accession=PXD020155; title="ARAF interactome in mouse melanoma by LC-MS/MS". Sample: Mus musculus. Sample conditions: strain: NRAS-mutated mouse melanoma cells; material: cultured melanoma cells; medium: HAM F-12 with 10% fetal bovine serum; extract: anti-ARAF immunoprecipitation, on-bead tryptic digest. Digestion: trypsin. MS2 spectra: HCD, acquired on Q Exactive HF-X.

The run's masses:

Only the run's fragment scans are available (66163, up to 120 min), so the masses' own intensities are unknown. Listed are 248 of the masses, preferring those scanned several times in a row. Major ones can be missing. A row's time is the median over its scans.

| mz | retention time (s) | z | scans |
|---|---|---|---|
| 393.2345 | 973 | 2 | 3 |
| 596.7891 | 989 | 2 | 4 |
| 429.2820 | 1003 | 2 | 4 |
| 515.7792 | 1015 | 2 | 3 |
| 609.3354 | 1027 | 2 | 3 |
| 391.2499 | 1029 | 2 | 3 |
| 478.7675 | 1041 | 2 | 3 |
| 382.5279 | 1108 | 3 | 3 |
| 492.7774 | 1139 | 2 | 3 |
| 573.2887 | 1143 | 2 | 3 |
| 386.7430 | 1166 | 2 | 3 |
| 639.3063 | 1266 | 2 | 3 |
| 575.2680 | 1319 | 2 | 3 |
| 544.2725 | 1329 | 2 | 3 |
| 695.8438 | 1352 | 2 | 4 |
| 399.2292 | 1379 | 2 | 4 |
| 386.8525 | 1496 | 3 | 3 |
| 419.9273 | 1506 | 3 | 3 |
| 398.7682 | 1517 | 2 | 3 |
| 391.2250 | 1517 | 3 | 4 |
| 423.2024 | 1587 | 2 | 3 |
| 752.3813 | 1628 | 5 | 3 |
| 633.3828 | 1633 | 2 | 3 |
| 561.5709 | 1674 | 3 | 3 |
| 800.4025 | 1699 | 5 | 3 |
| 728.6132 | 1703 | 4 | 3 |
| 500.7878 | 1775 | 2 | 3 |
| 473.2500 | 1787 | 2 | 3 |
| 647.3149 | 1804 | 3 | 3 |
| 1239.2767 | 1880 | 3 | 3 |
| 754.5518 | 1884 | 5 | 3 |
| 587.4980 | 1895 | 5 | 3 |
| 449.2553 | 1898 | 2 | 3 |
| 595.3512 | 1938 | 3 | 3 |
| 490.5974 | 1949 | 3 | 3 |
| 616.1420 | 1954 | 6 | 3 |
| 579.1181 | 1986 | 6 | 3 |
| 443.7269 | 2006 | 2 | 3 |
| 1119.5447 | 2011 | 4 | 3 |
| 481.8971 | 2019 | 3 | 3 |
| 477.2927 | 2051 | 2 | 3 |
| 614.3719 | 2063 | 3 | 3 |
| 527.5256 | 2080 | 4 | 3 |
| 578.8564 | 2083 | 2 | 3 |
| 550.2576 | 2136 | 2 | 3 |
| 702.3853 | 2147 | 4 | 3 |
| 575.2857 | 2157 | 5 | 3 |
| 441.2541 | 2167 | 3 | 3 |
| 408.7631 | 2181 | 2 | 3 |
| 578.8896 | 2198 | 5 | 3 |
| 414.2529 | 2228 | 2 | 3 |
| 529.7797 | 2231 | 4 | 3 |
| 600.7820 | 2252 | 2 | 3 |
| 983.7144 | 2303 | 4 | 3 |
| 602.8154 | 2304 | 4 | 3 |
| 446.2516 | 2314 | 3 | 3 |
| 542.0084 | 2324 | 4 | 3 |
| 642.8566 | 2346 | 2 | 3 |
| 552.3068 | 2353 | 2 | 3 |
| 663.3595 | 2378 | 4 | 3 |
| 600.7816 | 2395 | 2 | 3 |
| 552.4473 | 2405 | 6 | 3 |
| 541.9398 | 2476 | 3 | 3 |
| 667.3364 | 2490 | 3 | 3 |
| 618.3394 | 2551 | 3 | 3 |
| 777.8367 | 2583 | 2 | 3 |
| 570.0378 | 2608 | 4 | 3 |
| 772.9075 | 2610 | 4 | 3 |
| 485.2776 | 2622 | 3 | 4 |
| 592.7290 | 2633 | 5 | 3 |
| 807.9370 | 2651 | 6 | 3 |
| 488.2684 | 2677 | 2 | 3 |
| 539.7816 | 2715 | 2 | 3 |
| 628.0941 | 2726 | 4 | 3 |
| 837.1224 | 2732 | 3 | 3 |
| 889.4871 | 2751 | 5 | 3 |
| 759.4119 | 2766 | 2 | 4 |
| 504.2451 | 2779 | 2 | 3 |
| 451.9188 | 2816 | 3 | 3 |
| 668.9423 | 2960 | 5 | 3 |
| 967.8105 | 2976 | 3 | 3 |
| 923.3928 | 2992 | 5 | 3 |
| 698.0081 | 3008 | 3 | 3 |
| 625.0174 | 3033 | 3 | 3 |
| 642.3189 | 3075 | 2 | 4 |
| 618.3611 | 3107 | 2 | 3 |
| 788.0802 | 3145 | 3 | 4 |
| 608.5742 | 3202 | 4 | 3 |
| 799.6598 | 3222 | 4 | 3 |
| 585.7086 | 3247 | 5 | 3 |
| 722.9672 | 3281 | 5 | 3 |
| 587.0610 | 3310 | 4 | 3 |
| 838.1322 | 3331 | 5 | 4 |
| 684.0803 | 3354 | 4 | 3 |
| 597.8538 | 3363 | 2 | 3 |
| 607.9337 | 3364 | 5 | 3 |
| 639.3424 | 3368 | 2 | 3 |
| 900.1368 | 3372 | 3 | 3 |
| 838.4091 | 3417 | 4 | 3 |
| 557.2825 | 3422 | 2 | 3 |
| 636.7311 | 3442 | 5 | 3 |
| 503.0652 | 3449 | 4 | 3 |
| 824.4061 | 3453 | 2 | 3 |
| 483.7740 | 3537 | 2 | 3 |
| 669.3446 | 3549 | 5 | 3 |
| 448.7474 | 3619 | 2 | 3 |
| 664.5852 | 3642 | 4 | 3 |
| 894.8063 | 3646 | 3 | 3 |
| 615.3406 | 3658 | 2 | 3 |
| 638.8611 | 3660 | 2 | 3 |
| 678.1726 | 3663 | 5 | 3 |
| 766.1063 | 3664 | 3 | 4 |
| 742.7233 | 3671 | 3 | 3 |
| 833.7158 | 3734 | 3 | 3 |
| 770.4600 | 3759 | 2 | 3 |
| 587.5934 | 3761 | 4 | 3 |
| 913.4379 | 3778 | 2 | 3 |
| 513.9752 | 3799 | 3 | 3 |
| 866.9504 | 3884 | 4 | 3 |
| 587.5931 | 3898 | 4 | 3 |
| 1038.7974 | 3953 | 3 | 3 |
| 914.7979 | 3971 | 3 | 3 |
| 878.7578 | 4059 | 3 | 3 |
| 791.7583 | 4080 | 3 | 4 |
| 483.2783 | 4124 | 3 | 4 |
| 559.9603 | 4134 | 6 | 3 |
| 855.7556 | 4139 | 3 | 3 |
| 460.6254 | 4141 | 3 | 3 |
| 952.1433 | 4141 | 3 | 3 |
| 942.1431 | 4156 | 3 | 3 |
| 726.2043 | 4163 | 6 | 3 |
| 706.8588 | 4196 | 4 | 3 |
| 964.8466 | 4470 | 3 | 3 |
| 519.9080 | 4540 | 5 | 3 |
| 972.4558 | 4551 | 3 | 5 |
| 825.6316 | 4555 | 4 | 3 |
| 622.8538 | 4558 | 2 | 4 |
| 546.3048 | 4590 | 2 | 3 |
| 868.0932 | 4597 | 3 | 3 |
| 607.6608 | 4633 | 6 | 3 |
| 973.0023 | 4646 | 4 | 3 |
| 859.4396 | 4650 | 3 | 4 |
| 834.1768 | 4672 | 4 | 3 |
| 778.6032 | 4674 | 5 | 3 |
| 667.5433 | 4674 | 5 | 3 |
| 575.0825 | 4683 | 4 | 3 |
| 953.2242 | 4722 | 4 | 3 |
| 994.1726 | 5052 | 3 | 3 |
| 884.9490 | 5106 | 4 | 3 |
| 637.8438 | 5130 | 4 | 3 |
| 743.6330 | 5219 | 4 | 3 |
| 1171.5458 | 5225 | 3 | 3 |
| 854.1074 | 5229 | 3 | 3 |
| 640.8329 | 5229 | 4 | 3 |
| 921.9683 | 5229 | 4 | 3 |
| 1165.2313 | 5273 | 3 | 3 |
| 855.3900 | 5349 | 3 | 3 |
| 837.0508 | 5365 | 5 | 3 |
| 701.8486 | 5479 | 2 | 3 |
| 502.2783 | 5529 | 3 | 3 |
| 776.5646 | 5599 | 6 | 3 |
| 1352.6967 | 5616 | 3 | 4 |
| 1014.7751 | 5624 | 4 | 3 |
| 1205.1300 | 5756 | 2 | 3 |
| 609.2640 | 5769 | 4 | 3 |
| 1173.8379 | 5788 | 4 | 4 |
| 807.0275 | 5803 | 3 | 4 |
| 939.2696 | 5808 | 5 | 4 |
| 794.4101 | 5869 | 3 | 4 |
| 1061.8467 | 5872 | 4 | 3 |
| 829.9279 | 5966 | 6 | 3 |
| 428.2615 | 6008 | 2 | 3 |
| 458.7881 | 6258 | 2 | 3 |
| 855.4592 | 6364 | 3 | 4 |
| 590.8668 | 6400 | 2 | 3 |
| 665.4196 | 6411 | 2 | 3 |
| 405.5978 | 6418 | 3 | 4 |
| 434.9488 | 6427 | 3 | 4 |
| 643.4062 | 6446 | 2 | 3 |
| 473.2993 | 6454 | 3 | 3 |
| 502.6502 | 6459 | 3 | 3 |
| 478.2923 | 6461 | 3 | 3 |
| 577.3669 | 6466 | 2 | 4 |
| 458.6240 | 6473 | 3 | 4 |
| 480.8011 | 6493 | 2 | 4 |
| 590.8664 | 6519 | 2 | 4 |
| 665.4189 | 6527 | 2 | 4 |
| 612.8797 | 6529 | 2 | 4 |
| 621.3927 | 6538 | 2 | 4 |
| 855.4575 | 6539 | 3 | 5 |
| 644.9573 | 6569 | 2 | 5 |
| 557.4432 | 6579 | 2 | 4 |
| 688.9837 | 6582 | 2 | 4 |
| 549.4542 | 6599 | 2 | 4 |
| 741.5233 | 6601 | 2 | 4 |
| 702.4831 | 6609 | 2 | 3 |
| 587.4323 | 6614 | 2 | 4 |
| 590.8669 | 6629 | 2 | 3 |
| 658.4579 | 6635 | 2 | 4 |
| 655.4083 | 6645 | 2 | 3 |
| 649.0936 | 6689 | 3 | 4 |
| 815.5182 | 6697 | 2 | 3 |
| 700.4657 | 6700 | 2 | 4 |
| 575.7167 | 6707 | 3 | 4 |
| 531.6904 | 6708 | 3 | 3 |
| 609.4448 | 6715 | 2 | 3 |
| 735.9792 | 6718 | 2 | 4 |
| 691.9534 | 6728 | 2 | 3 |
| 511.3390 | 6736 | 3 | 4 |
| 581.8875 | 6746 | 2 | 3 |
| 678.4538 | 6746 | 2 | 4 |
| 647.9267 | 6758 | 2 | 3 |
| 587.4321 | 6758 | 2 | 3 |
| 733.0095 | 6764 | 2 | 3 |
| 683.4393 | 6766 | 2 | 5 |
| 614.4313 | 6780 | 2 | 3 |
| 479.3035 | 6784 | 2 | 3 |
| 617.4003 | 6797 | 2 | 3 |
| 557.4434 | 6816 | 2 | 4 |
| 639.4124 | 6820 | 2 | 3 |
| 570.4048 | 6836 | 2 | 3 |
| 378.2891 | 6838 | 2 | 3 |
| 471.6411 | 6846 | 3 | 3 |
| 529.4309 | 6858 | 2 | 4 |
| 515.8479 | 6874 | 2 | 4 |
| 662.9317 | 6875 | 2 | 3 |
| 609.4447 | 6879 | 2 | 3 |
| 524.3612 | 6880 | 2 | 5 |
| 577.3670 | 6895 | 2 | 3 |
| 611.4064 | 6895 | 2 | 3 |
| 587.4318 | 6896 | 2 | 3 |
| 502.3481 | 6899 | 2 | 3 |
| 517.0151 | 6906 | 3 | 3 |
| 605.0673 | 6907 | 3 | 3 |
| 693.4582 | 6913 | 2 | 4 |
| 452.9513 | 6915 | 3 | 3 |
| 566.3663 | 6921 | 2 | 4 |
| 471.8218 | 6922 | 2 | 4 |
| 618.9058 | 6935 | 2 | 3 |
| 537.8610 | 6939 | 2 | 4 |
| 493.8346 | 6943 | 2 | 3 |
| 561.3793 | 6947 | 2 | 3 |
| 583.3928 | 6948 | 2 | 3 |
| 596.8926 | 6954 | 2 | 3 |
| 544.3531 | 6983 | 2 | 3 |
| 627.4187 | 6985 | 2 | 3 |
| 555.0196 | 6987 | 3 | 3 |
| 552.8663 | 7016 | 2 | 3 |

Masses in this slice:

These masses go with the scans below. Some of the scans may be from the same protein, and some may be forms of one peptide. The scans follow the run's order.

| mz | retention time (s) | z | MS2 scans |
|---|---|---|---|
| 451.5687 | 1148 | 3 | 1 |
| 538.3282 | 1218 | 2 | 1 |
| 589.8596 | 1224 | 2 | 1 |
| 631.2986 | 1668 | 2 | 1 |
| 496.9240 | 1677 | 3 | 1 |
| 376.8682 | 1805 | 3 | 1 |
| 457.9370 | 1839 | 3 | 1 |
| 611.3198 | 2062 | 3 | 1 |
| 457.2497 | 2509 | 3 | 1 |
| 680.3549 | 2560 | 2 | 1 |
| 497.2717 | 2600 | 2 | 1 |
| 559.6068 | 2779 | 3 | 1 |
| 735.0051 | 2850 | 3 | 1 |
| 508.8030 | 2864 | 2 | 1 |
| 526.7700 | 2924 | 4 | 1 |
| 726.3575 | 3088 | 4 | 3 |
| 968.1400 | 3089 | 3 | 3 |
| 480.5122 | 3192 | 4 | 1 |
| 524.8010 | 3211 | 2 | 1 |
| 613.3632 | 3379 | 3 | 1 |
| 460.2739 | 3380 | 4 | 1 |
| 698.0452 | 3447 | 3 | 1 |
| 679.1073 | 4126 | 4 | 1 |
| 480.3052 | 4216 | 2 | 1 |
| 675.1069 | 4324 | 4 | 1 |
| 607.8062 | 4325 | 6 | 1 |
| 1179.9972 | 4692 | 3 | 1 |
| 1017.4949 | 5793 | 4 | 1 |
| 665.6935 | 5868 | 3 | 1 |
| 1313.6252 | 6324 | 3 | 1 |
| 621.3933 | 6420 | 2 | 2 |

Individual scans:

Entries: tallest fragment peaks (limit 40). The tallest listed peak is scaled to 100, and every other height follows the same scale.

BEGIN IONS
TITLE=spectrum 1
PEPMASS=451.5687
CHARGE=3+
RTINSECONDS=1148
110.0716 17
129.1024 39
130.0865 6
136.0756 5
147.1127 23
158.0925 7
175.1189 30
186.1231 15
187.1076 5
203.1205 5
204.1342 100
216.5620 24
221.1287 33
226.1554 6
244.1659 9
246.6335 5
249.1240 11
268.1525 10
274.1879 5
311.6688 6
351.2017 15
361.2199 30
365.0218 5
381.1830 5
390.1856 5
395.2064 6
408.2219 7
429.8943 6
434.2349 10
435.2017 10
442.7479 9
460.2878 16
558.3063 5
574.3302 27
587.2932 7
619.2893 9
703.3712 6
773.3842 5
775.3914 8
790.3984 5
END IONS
Proposed peptide: HKEPASENVSVR - high
Protein: Pleckstrin homology-like domain family B member 2 (Phldb2, Q8K1N2)
Peak assignments: 110.07: imm. H | 158.09: y1-NH3 | 175.12: y1 | 246.63: b4++ | 274.19: y2 | 361.22: y3 | 381.18: b7-H2O++ | 390.19: b7++ | 395.21: b3 | 460.29: y4 | 574.33: y5 | 703.37: y6 | 773.38: y7-NH3 | 790.40: y7

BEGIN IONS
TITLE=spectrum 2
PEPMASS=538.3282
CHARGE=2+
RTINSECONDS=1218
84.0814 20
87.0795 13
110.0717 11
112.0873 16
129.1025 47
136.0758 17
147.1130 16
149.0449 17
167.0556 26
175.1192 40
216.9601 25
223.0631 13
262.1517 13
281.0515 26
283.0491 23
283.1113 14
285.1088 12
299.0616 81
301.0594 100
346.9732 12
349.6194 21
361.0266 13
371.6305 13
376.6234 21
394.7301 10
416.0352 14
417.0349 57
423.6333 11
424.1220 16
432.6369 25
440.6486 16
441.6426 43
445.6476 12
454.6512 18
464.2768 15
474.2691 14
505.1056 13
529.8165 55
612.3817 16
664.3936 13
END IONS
Proposed peptide: RVAHPVQLR - fairly high
Protein: Isoform 3 of Kinesin-like protein KIF1B (Kif1b, Q60575-3) (or a close relative)
Peak assignments: 110.07: imm. H | 112.09: imm. R-NH3 | 175.12: y1 | 394.73: b7++ | 464.28: b4 | 529.82: precursor-NH3++ | 612.38: y5

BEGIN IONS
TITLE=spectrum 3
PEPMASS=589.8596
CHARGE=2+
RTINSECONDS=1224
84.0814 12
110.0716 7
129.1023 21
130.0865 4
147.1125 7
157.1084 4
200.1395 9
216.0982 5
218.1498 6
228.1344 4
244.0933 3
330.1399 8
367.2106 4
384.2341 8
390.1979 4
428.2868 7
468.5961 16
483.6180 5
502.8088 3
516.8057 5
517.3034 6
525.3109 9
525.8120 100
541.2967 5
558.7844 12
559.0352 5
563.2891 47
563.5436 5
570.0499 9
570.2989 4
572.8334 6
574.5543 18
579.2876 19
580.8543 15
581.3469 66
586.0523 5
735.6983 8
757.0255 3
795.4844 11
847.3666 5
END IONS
Proposed peptide: NLRPNRPLAK - high
Protein: E3 ubiquitin-protein ligase TRIM11 (Trim11, Q99PQ2)
Peak assignments: 84.08: imm. K-NH3 | 129.10: y1-H2O | 130.09: y1-NH3 | 147.11: y1 | 200.14: a2 | 218.15: y2 | 228.13: b2 | 367.21: b3-NH3 | 384.23: b3 | 428.29: y4 | 516.81: b9++ | 580.85: precursor-H2O++ | 581.35: precursor-NH3++ | 795.48: y7

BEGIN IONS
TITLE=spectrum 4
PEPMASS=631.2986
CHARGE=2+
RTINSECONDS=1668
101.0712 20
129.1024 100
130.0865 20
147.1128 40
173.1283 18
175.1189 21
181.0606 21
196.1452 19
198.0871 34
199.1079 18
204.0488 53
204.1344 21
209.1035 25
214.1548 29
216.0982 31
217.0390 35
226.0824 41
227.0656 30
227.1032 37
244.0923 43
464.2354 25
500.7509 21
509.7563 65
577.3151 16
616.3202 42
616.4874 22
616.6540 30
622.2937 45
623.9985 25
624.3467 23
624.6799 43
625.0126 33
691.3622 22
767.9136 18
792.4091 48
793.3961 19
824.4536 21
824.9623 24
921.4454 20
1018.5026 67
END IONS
Proposed peptide: QDPETNLSTEK - high
Protein: Isoform 3 of Kinesin-like protein KIF1B (Kif1b, Q60575-3) (or a close relative)
Peak assignments: 101.07: a1 | 129.10: y1-H2O | 130.09: y1-NH3 | 147.11: y1 | 199.11: PE-CO internal | 216.10: a2 | 226.08: b2-H2O | 227.07: b2-NH3 | 227.10: PE internal | 244.09: b2 | 464.24: y4 | 500.75: y9-H2O++ | 509.76: y9++ | 577.32: y5 | 622.29: precursor-H2O++ | 691.36: y6 | 792.41: y7 | 921.45: y8 | 1018.50: y9

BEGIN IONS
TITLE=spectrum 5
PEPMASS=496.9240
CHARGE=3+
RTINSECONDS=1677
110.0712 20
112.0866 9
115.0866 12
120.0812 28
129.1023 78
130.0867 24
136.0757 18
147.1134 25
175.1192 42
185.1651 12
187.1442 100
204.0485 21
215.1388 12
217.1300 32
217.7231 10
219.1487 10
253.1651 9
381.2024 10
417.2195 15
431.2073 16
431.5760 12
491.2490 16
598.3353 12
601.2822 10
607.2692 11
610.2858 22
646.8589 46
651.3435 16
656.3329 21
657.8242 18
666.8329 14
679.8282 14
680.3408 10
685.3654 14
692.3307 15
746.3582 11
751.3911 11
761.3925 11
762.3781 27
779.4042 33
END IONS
Proposed peptide: LREQEMERLER - fairly high
Protein: Pleckstrin homology-like domain family B member 2 (Phldb2, Q8K1N2) (or a close relative)
Peak assignments: 112.09: imm. R-NH3 | 175.12: y1 | 253.17: b2-NH3 | 417.22: y6++ | 491.25: precursor-NH3+++ | 601.28: y9-H2O++ | 610.29: y9++ | 656.33: b5 | 657.82: b10++ | 679.83: y10-NH3++ | 685.37: y5-NH3

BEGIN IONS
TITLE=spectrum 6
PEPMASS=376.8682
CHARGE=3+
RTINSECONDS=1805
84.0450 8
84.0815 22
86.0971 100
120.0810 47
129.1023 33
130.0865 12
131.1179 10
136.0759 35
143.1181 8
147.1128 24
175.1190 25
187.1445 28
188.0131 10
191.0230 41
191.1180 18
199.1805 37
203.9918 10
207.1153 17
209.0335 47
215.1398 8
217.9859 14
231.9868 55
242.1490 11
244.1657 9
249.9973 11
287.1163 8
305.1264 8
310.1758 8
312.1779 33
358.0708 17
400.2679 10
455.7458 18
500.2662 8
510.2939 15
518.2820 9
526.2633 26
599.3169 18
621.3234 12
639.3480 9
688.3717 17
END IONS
Proposed peptide: AFLDRVDHR - fairly high
Protein: Craniofacial development protein 1 (Cfdp1, O88271)
Peak assignments: 86.10: imm. L/I | 120.08: imm. F | 175.12: y1 | 191.12: a2 | 312.18: y2 | 455.75: y7++ | 526.26: y4

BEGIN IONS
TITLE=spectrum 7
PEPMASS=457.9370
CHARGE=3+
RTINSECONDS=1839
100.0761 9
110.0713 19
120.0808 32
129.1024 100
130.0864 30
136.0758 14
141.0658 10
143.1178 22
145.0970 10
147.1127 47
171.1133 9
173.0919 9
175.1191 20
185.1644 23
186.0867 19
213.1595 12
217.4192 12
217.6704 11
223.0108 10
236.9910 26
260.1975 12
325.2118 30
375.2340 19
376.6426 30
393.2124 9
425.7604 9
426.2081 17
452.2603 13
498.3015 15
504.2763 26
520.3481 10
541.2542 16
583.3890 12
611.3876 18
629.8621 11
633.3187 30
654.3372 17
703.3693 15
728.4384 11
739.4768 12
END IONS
Proposed peptide: LVRELKEEVTR - high
Protein: Isoform 3 of Kinesin-like protein KIF1B (Kif1b, Q60575-3) (or a close relative)
Peak assignments: 175.12: y1 | 185.16: a2 | 213.16: b2 | 375.23: y3 | 425.76: b7-H2O++ | 452.26: precursor-NH3+++ | 498.30: b4 | 504.28: y4 | 583.39: a5 | 611.39: b5 | 629.86: y10++ | 633.32: y5 | 739.48: b6

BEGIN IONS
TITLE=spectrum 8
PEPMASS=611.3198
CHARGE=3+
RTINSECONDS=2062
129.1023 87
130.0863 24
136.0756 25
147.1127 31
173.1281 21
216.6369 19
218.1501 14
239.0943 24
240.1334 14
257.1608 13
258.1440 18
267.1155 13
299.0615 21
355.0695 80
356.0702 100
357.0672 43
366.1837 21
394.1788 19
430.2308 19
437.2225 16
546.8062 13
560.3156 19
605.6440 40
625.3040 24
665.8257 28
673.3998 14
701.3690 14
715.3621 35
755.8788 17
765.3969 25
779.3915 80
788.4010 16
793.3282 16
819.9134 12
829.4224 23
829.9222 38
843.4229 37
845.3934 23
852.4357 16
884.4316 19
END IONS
Proposed peptide: (ac)-ANRGPSYGLSREVQQK - fairly high
Protein: Transgelin-2 (Tagln2, Q9WVA4)
Peak assignments: 129.10: y1-H2O | 130.09: y1-NH3 | 136.08: imm. Y | 147.11: y1 | 257.16: y2-H2O | 258.14: y2-NH3 | 605.64: precursor-NH3+++ | 625.30: b6 | 665.83: b12++ | 715.36: b13++ | 779.39: b14++ | 843.42: b15++ | 845.39: b8

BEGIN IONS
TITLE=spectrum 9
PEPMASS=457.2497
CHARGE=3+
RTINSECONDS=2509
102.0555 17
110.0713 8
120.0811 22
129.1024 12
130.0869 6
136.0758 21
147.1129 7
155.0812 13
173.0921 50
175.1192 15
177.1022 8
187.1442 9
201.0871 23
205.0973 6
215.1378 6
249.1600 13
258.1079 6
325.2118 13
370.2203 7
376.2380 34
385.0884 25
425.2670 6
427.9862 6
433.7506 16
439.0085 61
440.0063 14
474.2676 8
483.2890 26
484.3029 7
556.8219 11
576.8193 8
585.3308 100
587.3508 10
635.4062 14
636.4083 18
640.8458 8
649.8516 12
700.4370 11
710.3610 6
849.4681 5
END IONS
Proposed peptide: AEGFVDALHRVR - high
Protein: Far upstream element (FUSE) binding protein 3 (Fubp3, Q3TIX6)
Peak assignments: 102.06: imm. E | 110.07: imm. H | 120.08: imm. F | 173.09: a2 | 175.12: y1 | 177.10: GF-CO internal | 201.09: b2 | 205.10: GF internal | 258.11: b3 | 376.24: y6++ | 433.75: y7++ | 483.29: y8++ | 556.82: y9++ | 576.82: y10-NH3++ | 585.33: y10++ | 640.85: y11-H2O++ | 649.85: y11++ | 849.47: y7-NH3

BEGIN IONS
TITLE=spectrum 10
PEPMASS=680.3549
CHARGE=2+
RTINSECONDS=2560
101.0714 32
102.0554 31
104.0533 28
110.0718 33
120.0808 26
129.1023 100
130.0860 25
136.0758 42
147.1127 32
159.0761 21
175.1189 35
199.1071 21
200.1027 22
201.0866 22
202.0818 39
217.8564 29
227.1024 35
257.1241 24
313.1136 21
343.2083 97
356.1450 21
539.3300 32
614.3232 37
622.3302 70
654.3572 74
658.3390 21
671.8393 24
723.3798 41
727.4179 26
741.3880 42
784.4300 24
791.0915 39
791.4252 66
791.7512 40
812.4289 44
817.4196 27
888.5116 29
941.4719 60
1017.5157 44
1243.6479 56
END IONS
Proposed peptide: (ac)-TTAARPTFEPAR - medium
Protein: Spliceosome-associated protein CWC15 homolog (Cwc15, Q9JHS9), if the peptide is right
Peak assignments: 102.06: imm. E | 120.08: imm. F | 175.12: y1 | 227.10: b2-H2O | 343.21: y3 | 622.33: b6-H2O | 671.84: precursor-NH3++ | 723.38: b7-H2O | 741.39: b7 | 817.42: y7
Likely interfering peptide: RSVPVDSAEAQSGGMPEETLENGKVK [z=4] - 147.11: y1 | 539.33: b5 | 654.36: b6 | 812.43: b8 | 888.51: y8 | 941.47: b9 | 1243.65: y11

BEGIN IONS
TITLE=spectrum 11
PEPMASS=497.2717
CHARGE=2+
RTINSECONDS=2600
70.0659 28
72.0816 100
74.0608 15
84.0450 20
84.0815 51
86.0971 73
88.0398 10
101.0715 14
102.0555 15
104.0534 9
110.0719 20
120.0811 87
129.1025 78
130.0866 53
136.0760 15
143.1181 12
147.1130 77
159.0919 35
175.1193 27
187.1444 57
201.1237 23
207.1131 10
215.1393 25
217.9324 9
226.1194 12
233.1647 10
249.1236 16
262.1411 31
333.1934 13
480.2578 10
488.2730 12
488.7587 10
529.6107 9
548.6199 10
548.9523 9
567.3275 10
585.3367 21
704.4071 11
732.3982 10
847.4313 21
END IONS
Proposed peptide: RDILSFDK - fairly high
Protein: Scaffold attachment factor B2 (Safb2, Q80YR5)
Peak assignments: 84.08: imm. K-NH3 | 86.10: imm. L/I | 88.04: imm. D | 120.08: imm. F | 129.10: y1-H2O | 130.09: y1-NH3 | 147.11: y1 | 262.14: y2 | 488.76: precursor-NH3++ | 567.33: b5-H2O | 585.34: b5 | 704.41: a6 | 732.40: b6 | 847.43: b7

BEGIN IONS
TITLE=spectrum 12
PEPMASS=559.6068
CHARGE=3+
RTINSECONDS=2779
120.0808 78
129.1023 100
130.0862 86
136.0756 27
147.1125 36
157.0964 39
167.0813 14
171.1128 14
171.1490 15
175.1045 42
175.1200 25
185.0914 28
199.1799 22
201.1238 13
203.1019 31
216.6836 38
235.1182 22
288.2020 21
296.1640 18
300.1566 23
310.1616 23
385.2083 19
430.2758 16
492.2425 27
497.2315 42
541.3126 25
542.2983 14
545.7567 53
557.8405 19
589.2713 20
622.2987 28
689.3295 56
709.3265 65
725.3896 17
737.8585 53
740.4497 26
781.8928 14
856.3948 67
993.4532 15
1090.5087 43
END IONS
Proposed peptide: TTPSLSPHFSSATMGR - high
Protein: Pleckstrin homology-like domain family B member 2 (Phldb2, Q8K1N2)
Peak assignments: 120.08: imm. F | 175.10: a2 | 175.12: y1 | 185.09: b2-H2O | 201.12: SL internal | 203.10: b2 | 235.12: PH internal | 300.16: b3 | 385.21: PSLS internal | 492.24: y14+++ | 497.23: y9++ | 545.76: y10++ | 589.27: y11++ | 622.30: y6 | 689.33: y13++ | 709.33: y7 | 737.86: y14++ | 856.39: y8 | 993.45: y9 | 1090.51: y10

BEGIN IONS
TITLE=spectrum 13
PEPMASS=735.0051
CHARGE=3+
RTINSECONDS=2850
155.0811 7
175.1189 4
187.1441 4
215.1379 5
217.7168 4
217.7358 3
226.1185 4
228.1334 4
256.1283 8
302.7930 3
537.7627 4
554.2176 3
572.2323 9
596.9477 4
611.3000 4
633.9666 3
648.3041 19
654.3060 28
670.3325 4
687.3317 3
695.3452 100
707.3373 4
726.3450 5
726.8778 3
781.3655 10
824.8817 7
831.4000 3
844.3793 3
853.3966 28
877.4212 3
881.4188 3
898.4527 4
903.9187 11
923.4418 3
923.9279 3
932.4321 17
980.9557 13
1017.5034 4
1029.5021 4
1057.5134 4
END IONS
Proposed peptide: (ac)-AEPGTGSGDPAFGPGASESGTRR - high
Protein: Scaffold attachment factor B2 (Safb2, Q80YR5)
Peak assignments: 155.08: PG internal | 175.12: y1 | 226.12: PGA internal | 256.13: PGT internal | 537.76: y11++ | 611.30: y12++ | 654.31: y21+++ | 695.35: y14++ | 781.37: y16++ | 824.88: y17++ | 853.40: y18++ | 903.92: y19++ | 932.43: y20++ | 980.96: y21++ | 1017.50: y10

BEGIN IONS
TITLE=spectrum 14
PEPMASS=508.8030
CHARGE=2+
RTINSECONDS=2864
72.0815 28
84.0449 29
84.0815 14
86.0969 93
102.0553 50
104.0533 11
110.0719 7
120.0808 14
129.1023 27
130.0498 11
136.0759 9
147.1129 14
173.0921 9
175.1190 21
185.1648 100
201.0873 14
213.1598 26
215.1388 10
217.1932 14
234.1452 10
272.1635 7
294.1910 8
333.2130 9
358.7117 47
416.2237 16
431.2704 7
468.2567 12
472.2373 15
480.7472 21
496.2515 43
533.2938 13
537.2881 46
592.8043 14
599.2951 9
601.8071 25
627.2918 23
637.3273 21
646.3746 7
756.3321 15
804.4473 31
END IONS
Proposed peptide: VISALAEVSK - high
Protein: Isoform 3 of Kinesin-like protein KIF1B (Kif1b, Q60575-3) (or a close relative)
Peak assignments: 72.08: imm. V | 84.04: imm. E-H2O | 84.08: imm. K-NH3 | 86.10: imm. L/I | 102.06: imm. E | 129.10: y1-H2O | 147.11: y1 | 185.16: a2 | 213.16: b2 | 234.15: y2 | 333.21: y3 | 533.29: y5 | 646.37: y6 | 804.45: y8

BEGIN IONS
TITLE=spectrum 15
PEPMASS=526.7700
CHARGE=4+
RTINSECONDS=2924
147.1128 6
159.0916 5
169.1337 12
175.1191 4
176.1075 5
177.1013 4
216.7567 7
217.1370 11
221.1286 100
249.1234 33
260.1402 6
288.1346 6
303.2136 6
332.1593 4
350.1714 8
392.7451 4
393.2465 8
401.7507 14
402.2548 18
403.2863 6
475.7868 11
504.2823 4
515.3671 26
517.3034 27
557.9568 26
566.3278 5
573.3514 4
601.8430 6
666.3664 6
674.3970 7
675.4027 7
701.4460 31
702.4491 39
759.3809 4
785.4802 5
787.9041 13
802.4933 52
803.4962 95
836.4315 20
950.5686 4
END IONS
Proposed peptide: IMSTPGGEEAIERLKESEK - fairly high
Protein: Isoform 3 of Kinesin-like protein KIF1B (Kif1b, Q60575-3) (or a close relative)
Peak assignments: 147.11: y1 | 217.14: a2 | 332.16: b3 | 557.96: y15+++ | 566.33: y9++ | 601.84: y10++ | 666.37: y11++ | 759.38: y13++ | 787.90: y14++ | 836.43: y15++
Likely interfering peptide: TFTWLVRK [z=2] - 249.12: b2 | 303.21: y2 | 350.17: b3 | 515.37: y4 | 701.45: y5 | 802.49: y6

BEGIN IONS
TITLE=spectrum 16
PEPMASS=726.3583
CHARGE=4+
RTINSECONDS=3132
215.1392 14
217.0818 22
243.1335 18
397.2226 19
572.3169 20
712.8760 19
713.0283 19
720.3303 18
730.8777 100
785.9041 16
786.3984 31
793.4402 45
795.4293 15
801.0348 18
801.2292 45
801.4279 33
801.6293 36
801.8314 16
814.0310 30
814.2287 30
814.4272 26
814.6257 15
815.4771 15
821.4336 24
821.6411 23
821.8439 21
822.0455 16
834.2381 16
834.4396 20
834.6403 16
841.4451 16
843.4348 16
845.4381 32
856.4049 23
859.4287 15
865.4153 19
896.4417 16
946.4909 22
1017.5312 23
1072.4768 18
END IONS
Proposed peptide: SEPVKEEGSELEQPFAQATSSVGPDRK - fairly high
Protein: Scaffold attachment factor B2 (Safb2, Q80YR5) (or a close relative)
Peak assignments: 217.08: b2 | 572.32: y5 | 730.88: y14++ | 785.90: y15-H2O++ | 786.40: y15-NH3++ | 856.40: b8 | 859.43: y16++ | 946.49: y9 | 1017.53: y10 | 1072.48: b10

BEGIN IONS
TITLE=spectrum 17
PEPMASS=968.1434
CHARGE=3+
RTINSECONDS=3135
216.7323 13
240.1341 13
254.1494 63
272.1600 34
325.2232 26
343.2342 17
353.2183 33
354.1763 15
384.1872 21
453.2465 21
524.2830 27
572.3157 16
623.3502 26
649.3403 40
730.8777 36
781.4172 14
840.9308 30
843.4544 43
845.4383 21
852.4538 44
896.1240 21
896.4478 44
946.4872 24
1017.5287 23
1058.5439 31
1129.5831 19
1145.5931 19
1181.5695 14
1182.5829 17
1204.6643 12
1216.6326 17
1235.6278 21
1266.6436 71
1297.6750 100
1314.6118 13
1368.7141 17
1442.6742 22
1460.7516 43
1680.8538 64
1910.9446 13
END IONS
Same neutral mass as scan 16, at another charge and at about the same time. The peaks in common include that scan's y5, y9, y10 and y14++.
Proposed peptide: SEPVKEEGSELEQPFAQATSSVGPDRK - fairly high
Protein: Scaffold attachment factor B2 (Safb2, Q80YR5) (or a close relative)
Peak assignments: 254.15: VGP internal | 325.22: PVK internal | 572.32: y5 | 730.88: y14++ | 845.44: y8 | 946.49: y9 | 1017.53: y10 | 1145.59: y11 | 1181.57: y22++ | 1216.63: y12 | 1314.61: b12 | 1442.67: b13 | 1460.75: y14
Likely interfering peptide: LASVPAGGAVAVSAAPGSAAPAAGSAPAAAEEKK [z=3] - 272.16: b3 | 843.45: y8 | 1058.54: y11 | 1129.58: y12 | 1297.68: y14 | 1368.71: y15 | 1680.85: y19

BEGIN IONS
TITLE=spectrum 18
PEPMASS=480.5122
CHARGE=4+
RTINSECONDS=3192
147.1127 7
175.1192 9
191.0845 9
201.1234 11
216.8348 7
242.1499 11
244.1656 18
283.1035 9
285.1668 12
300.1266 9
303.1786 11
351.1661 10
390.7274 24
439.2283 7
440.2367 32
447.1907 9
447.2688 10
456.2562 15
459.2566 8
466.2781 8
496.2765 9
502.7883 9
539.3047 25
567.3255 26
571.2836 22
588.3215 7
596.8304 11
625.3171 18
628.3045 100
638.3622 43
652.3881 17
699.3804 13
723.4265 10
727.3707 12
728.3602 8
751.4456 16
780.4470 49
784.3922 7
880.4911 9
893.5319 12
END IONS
Proposed peptide: RALDDGVGNQLGALVHQR - high
Protein: Far upstream element (FUSE) binding protein 3 (Fubp3, Q3TIX6)
Peak assignments: 175.12: y1 | 242.15: QL internal | 285.17: y2-H2O | 303.18: y2 | 390.73: y7++ | 439.23: b4-NH3 | 440.24: y3 | 447.27: y8++ | 456.26: b4 | 502.79: y9-NH3++ | 539.30: y4 | 571.28: b5 | 596.83: y11++ | 625.32: b13-H2O++ | 628.30: b6 | 652.39: y5 | 699.38: a7 | 723.43: y6 | 727.37: b7 | 780.45: y7 | 784.39: b8 | 893.53: y8
Likely interfering peptide: M(ox)ALDIEIATYRK [z=3] - 147.11: y1 | 447.19: b4 | 466.28: y3 | 567.33: y4 | 638.36: y5 | 751.45: y6 | 880.49: y7

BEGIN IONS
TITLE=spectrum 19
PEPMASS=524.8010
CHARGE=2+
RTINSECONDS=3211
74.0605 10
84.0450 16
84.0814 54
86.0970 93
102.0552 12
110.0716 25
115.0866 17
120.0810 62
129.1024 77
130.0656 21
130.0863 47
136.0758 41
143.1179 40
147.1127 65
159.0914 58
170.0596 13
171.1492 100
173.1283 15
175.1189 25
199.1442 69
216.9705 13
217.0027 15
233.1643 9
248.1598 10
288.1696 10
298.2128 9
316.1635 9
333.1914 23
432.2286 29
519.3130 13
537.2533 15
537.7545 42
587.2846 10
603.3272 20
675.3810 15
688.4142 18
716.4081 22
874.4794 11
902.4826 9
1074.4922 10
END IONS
Proposed peptide: GIFREIWK - fairly high
Protein: Pleckstrin homology domain-containing family O member 1 (Plekho1, Q9JIY0)
Peak assignments: 84.05: imm. E-H2O | 84.08: imm. K-NH3 | 86.10: imm. L/I | 102.06: imm. E | 120.08: imm. F | 129.10: y1-H2O | 130.09: y1-NH3 | 143.12: a2 | 147.11: y1 | 159.09: imm. W | 316.16: y2-NH3 | 333.19: y2 | 603.33: b5 | 688.41: a6 | 716.41: b6 | 902.48: b7

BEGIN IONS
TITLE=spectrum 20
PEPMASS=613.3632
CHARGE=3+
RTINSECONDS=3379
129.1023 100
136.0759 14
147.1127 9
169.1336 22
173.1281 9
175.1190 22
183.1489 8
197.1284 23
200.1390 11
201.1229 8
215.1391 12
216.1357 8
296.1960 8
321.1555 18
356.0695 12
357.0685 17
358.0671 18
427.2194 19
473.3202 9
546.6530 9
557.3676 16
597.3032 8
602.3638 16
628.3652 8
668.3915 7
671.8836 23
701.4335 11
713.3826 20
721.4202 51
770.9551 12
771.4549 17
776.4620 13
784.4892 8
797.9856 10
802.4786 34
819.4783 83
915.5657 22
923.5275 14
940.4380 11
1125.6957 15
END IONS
Proposed peptide: ASKPTLDPIITVEGLRK - high
Protein: Cysteine-rich protein 2-binding protein (Kat14, Q8CID0)
Peak assignments: 129.10: y1-H2O | 147.11: y1 | 200.14: y3-NH3++ | 427.22: PTLD internal | 473.32: y4 | 602.36: y5 | 701.43: y6 | 713.38: b7 | 776.46: y14++ | 802.48: y7 | 915.57: y8 | 923.53: b9 | 1125.70: y10

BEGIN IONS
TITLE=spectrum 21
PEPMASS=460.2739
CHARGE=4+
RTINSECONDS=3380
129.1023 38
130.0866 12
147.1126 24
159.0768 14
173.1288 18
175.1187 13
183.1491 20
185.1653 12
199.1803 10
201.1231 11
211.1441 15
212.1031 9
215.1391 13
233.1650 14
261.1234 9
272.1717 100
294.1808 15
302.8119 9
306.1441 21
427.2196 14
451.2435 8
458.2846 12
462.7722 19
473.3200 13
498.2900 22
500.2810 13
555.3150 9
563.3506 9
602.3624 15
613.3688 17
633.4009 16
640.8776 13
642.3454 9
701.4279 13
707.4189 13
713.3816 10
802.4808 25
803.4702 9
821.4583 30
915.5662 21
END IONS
Same neutral mass as scan 20, at another charge and at about the same time. Shared peaks include scan 20's b7, y1, y4, y5, y6, y7 and y8.
Proposed peptide: ASKPTLDPIITVEGLRK - high
Protein: Cysteine-rich protein 2-binding protein (Kat14, Q8CID0)
Peak assignments: 129.10: y1-H2O | 130.09: y1-NH3 | 147.11: y1 | 159.08: b2 | 427.22: PTLD internal | 458.28: y8++ | 473.32: y4 | 563.35: y10++ | 602.36: y5 | 701.43: y6 | 713.38: b7 | 802.48: y7 | 915.57: y8

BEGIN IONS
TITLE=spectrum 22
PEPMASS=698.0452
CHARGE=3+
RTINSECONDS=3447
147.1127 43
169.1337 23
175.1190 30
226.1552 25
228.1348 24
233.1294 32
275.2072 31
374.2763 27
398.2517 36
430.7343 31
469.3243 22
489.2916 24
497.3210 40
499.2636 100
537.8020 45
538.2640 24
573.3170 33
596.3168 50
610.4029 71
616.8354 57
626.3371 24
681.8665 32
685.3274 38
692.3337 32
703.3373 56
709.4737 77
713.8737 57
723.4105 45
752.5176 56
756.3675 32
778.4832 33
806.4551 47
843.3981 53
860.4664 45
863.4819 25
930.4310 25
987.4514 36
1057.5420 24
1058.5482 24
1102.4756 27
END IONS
Proposed peptide: no peptide assigned
Some peaks fit a peptide that may have been co-isolated: RVQDPPLGEDGSSAFFSER [z=3] - 175.12: y1 | 499.26: b4 | 538.26: y4 | 596.32: b5 | 685.33: y5 | 756.37: y6 | 806.46: b7 | 843.40: y7 | 930.43: y8 | 987.45: y9 | 1102.48: y10

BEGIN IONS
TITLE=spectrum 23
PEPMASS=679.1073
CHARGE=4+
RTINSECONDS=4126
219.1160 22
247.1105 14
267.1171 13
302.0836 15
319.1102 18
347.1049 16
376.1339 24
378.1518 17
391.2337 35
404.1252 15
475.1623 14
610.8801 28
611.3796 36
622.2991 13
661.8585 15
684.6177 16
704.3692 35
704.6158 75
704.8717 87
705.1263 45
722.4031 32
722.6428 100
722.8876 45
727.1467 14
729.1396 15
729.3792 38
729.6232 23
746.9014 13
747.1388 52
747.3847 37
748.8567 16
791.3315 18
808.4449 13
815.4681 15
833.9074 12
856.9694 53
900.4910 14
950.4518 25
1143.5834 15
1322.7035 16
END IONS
Proposed peptide: M(ox)VMIQDGPLPTGADKPLRITGDPFK - medium or MVM(ox)IQDGPLPTGADKPLRITGDPFK - very low
The fragments leave the site open.
Protein: Far upstream element (FUSE) binding protein 3 (Fubp3, Q3TIX6)
Peak assignments (best match): 219.12: a2 | 247.11: b2 | 378.15: b3 | 391.23: y3 | 808.44: y15++ | 856.97: y16++

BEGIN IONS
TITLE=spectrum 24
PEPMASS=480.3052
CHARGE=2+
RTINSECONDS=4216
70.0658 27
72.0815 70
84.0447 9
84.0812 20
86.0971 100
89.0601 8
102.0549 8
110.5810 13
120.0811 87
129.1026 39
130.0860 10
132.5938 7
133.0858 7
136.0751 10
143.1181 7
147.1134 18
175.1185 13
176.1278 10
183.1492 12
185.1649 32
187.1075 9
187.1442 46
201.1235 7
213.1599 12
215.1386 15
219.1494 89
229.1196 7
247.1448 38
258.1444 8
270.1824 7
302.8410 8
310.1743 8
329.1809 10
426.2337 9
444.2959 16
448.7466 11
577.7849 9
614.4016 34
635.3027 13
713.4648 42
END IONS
Proposed peptide: FVVGIVIGR - high
Protein: Far upstream element (FUSE) binding protein 3 (Fubp3, Q3TIX6)
Peak assignments: 72.08: imm. V | 86.10: imm. L/I | 120.08: imm. F | 175.12: y1 | 185.16: IV-CO internal | 213.16: IV internal | 219.15: a2 | 247.14: b2 | 270.18: VGI internal | 444.30: y4 | 614.40: y6 | 713.46: y7

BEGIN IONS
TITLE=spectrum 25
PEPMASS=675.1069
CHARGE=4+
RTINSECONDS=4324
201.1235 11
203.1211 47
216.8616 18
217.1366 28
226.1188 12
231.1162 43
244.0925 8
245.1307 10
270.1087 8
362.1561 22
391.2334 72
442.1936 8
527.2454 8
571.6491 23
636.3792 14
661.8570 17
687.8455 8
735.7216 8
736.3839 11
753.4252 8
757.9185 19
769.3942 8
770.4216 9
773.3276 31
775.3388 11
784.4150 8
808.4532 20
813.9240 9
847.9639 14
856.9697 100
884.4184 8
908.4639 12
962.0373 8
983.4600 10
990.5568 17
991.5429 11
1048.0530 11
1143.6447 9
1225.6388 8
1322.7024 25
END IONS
Proposed peptide: MVMIQDGPLPTGADKPLRITGDPFK - fairly high
Protein: Far upstream element (FUSE) binding protein 3 (Fubp3, Q3TIX6)
Peak assignments: 203.12: a2 | 217.14: MI-CO internal | 231.12: b2 | 244.09: QD internal | 245.13: MI internal | 270.11: DGP internal | 362.16: b3 | 391.23: y3 | 442.19: PTGAD internal | 571.65: y16+++ | 636.38: y11++ | 757.92: y14++ | 775.34: b7 | 847.96: y16-H2O++ | 856.97: y16++ | 962.04: y18++ | 990.56: y19++ | 1048.05: y20++ | 1143.64: y10 | 1225.64: y23-NH3++

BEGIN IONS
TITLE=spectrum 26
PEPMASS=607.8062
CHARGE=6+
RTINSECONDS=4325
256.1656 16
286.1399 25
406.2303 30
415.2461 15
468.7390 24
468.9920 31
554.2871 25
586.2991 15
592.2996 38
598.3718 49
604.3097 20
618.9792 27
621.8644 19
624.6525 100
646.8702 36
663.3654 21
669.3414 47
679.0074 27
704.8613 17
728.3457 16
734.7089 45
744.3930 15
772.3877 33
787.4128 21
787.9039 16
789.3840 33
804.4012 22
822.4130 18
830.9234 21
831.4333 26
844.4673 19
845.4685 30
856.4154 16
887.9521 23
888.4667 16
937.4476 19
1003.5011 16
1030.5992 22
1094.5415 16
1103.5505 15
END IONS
Proposed peptide: no confident match

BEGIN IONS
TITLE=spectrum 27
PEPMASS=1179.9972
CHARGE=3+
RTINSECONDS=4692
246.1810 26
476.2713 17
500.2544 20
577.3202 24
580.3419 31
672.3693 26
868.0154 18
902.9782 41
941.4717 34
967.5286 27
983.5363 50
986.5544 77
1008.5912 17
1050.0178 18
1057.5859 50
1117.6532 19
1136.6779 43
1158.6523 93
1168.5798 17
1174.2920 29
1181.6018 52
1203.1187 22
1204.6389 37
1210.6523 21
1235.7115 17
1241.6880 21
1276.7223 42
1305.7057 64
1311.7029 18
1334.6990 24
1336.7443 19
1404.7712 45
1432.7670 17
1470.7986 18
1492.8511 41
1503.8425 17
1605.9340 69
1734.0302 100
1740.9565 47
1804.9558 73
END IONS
Proposed peptide: IGGIGTVPVGRVETGVLKPGM(ox)VVTFAPVNVTTEVK - fairly high
Protein: Elongation factor 1-alpha 1 (Eef1a1, P10126)
Peak assignments: 246.18: y2 | 476.27: y4 | 500.25: PGM(ox)VV internal | 577.32: y5 | 580.34: b7-H2O | 902.98: y17++ | 986.55: y9 | 1057.59: y10 | 1158.65: b24-H2O++ | 1235.71: b13 | 1276.72: b26++ | 1305.71: y12 | 1404.77: y13 | 1492.85: b16 | 1503.84: y14 | 1605.93: b17 | 1734.03: b18 | 1740.96: y17-CH4SO | 1804.96: y17

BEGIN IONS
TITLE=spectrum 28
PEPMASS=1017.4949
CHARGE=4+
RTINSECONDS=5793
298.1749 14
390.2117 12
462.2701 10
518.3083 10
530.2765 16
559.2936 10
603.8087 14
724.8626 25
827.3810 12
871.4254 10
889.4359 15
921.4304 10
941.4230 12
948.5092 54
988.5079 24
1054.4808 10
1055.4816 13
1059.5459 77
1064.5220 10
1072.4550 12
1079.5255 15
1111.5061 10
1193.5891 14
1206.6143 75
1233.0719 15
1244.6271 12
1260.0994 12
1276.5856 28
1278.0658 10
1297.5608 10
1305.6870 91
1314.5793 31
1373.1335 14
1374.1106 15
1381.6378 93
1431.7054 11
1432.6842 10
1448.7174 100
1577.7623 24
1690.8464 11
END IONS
Proposed peptide: KIGYNPDTVAFVPISGWNGDNMLEPSANMPWFKGWK - fairly high
Protein: Elongation factor 1-alpha 1 (Eef1a1, P10126)
Peak assignments: 298.17: PIS internal | 390.21: y3 | 462.27: b4 | 518.31: y4 | 530.28: b10++ | 559.29: b5-NH3 | 603.81: b11++ | 724.86: y12++ | 871.43: b8-H2O | 889.44: b8 | 921.43: y24+++ | 948.51: y7 | 988.51: b9 | 1054.48: y18++ | 1059.55: b10 | 1111.51: y19++ | 1193.59: y9 | 1206.61: b11 | 1233.07: y21++ | 1276.59: y22++ | 1305.69: b12 | 1373.13: y24-NH3++ | 1381.64: y24++ | 1431.71: y12-NH3 | 1448.72: y12 | 1577.76: y13 | 1690.85: y14

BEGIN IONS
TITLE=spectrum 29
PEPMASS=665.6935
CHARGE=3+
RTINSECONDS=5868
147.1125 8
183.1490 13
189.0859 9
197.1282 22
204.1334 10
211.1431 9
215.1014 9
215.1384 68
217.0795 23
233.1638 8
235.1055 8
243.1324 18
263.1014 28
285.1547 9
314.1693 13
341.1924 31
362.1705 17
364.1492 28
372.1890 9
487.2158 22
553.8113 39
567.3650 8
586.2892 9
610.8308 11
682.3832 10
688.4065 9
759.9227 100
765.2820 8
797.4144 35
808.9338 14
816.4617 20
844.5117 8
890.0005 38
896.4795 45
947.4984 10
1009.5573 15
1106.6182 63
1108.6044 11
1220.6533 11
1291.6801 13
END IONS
Proposed peptide: TDFIPYRDSVLTWLLR - fairly high
Protein: Isoform 3 of Kinesin-like protein KIF1B (Kif1b, Q60575-3) (or a close relative)
Peak assignments: 189.09: a2 | 217.08: b2 | 364.15: b3 | 688.41: y5 | 759.92: y12++ | 816.46: y13++ | 890.00: y14++ | 947.50: y15++
Likely interfering peptide: ELFDVVANPLVDDLIHGK [z=3] - 147.11: y1 | 204.13: y2 | 243.13: b2 | 341.19: y3 | 682.38: y6 | 797.41: y7 | 896.48: y8 | 1009.56: y9 | 1106.62: y10 | 1220.65: y11

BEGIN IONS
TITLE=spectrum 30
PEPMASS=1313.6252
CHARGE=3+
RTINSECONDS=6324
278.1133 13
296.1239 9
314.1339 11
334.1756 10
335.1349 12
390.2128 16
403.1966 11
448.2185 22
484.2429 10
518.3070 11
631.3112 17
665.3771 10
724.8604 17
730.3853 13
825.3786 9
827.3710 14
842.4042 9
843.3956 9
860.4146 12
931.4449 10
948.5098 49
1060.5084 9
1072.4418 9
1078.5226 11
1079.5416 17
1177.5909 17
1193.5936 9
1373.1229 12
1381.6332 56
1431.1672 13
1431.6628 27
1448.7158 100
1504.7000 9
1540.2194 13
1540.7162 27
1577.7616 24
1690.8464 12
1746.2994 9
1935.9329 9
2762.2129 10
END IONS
Compared with scan 28, the neutral mass is about 128.10 Da lighter. The peaks in common include scan 28's y4, y7, y9, y12, y12++, y13, y14 and y24++. Moved by the same mass: that scan's b4 to 334.18 (b3 here), b9 to 860.41 (b8 here), b10 to 931.44 (b9 here), b11 to 1078.52 (b10 here), b12 to 1177.59 (b11 here).
Proposed peptide: IGYNPDTVAFVPISGWNGDNMLEPSANMPWFKGWK - fairly high
Protein: Elongation factor 1-alpha 1 (Eef1a1, P10126)
Peak assignments: 278.11: YN internal | 296.12: PDT-H2O internal | 314.13: PDT internal | 334.18: b3 | 335.13: GYN internal | 390.21: y3 | 448.22: b4 | 484.24: PDTVA internal | 518.31: y4 | 631.31: PDTVAF internal | 665.38: y5 | 724.86: y12++ | 842.40: b8-H2O | 843.40: b8-NH3 | 860.41: b8 | 931.44: b9 | 948.51: y7 | 1060.51: b10-H2O | 1078.52: b10 | 1079.54: y8 | 1177.59: b11 | 1193.59: y9 | 1373.12: y24-NH3++ | 1381.63: y24++ | 1431.17: y25++ | 1431.66: y12-NH3 | 1448.72: y12 | 1504.70: y26++ | 1540.22: y27++ | 1540.72: y27++ M+1 | 1577.76: y13 | 1690.85: y14 | 1746.30: y31++ | 1935.93: y16

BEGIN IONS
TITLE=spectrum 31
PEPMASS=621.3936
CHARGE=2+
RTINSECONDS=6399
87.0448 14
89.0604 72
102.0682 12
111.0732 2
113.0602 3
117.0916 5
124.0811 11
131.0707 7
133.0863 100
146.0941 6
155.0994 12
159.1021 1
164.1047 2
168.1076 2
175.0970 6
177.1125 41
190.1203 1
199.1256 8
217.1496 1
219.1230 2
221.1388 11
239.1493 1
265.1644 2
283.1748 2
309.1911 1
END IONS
Proposed peptide: unknown

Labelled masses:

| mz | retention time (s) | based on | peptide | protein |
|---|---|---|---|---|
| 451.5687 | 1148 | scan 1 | HKEPASENVSVR | Phldb2 |
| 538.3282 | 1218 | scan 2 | RVAHPVQLR | Kif1b (or a close relative) |
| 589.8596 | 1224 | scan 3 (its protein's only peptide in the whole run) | NLRPNRPLAK | Trim11 (rests on one peptide) |
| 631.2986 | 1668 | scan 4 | QDPETNLSTEK | Kif1b (or a close relative) |
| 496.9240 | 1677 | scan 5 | LREQEMERLER | Phldb2 (or a close relative) |
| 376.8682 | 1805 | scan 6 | AFLDRVDHR | Cfdp1 |
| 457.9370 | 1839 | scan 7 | LVRELKEEVTR | Kif1b (or a close relative) |
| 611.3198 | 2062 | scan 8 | (ac)-ANRGPSYGLSREVQQK | Tagln2 |
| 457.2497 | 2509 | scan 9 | AEGFVDALHRVR | Fubp3 |
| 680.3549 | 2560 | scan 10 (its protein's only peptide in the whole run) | (ac)-TTAARPTFEPAR (uncertain) | Cwc15, if the peptide is right (rests on one peptide) |
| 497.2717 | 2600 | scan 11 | RDILSFDK | Safb2 |
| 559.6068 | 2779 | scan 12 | TTPSLSPHFSSATMGR | Phldb2 |
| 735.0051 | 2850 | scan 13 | (ac)-AEPGTGSGDPAFGPGASESGTRR | Safb2 |
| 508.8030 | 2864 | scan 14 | VISALAEVSK | Kif1b (or a close relative) |
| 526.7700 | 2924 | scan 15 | IMSTPGGEEAIERLKESEK | Kif1b (or a close relative) |
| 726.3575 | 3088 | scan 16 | SEPVKEEGSELEQPFAQATSSVGPDRK | Safb2 (or a close relative) |
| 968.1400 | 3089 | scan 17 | SEPVKEEGSELEQPFAQATSSVGPDRK | Safb2 (or a close relative) |
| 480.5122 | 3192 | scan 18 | RALDDGVGNQLGALVHQR | Fubp3 |
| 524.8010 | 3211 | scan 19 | GIFREIWK | Plekho1 |
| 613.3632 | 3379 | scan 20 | ASKPTLDPIITVEGLRK | Kat14 |
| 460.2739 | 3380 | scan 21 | ASKPTLDPIITVEGLRK | Kat14 |
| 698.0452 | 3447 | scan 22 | no label | - |
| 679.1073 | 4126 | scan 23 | M(ox)VMIQDGPLPTGADKPLRITGDPFK (site uncertain) | Fubp3 |
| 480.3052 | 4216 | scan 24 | FVVGIVIGR | Fubp3 |
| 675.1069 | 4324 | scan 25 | MVMIQDGPLPTGADKPLRITGDPFK | Fubp3 |
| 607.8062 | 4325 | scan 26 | no label | - |
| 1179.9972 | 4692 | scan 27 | IGGIGTVPVGRVETGVLKPGM(ox)VVTFAPVNVTTEVK | Eef1a1 |
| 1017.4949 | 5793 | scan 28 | KIGYNPDTVAFVPISGWNGDNMLEPSANMPWFKGWK | Eef1a1 |
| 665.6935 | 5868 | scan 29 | TDFIPYRDSVLTWLLR | Kif1b (or a close relative) |
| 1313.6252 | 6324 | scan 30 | IGYNPDTVAFVPISGWNGDNMLEPSANMPWFKGWK | Eef1a1 |
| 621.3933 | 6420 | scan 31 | likely a PEG-type polymer or detergent, in a series with steps of C2H4O | - |

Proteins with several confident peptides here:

- Scans 1, 5 and 12: 3 peptides of Pleckstrin homology-like domain family B member 2 (Phldb2, Q8K1N2). These scans cover residues 225-236, 433-443 and 900-915 of its 1249 residues. 1 of the peptides could also come from a close relative.
- Scans 2, 4, 7, 14, 15 and 29: 6 peptides of Isoform 3 of Kinesin-like protein KIF1B (Kif1b, Q60575-3). These scans cover residues 230-240, 281-290, 295-310, 362-372, 418-436 and 565-573 of its 1150 residues. Each could also come from a close relative.
- Scans 9, 18, 23, 24 and 25: 4 peptides of Far upstream element (FUSE) binding protein 3 (Fubp3, Q3TIX6). These scans cover residues 16-27, 58-75, 196-220 and 263-271 of its 575 residues.
- Scans 11, 13, 16 and 17: 3 peptides of Scaffold attachment factor B2 (Safb2, Q80YR5). These scans cover residues 2-24, 221-247 and 651-658 of its 991 residues. 1 of the peptides could also come from a close relative.
- Scans 27, 28 and 30: 3 peptides of Elongation factor 1-alpha 1 (Eef1a1, P10126). These scans cover residues 180-215 and 256-290 of its 462 residues.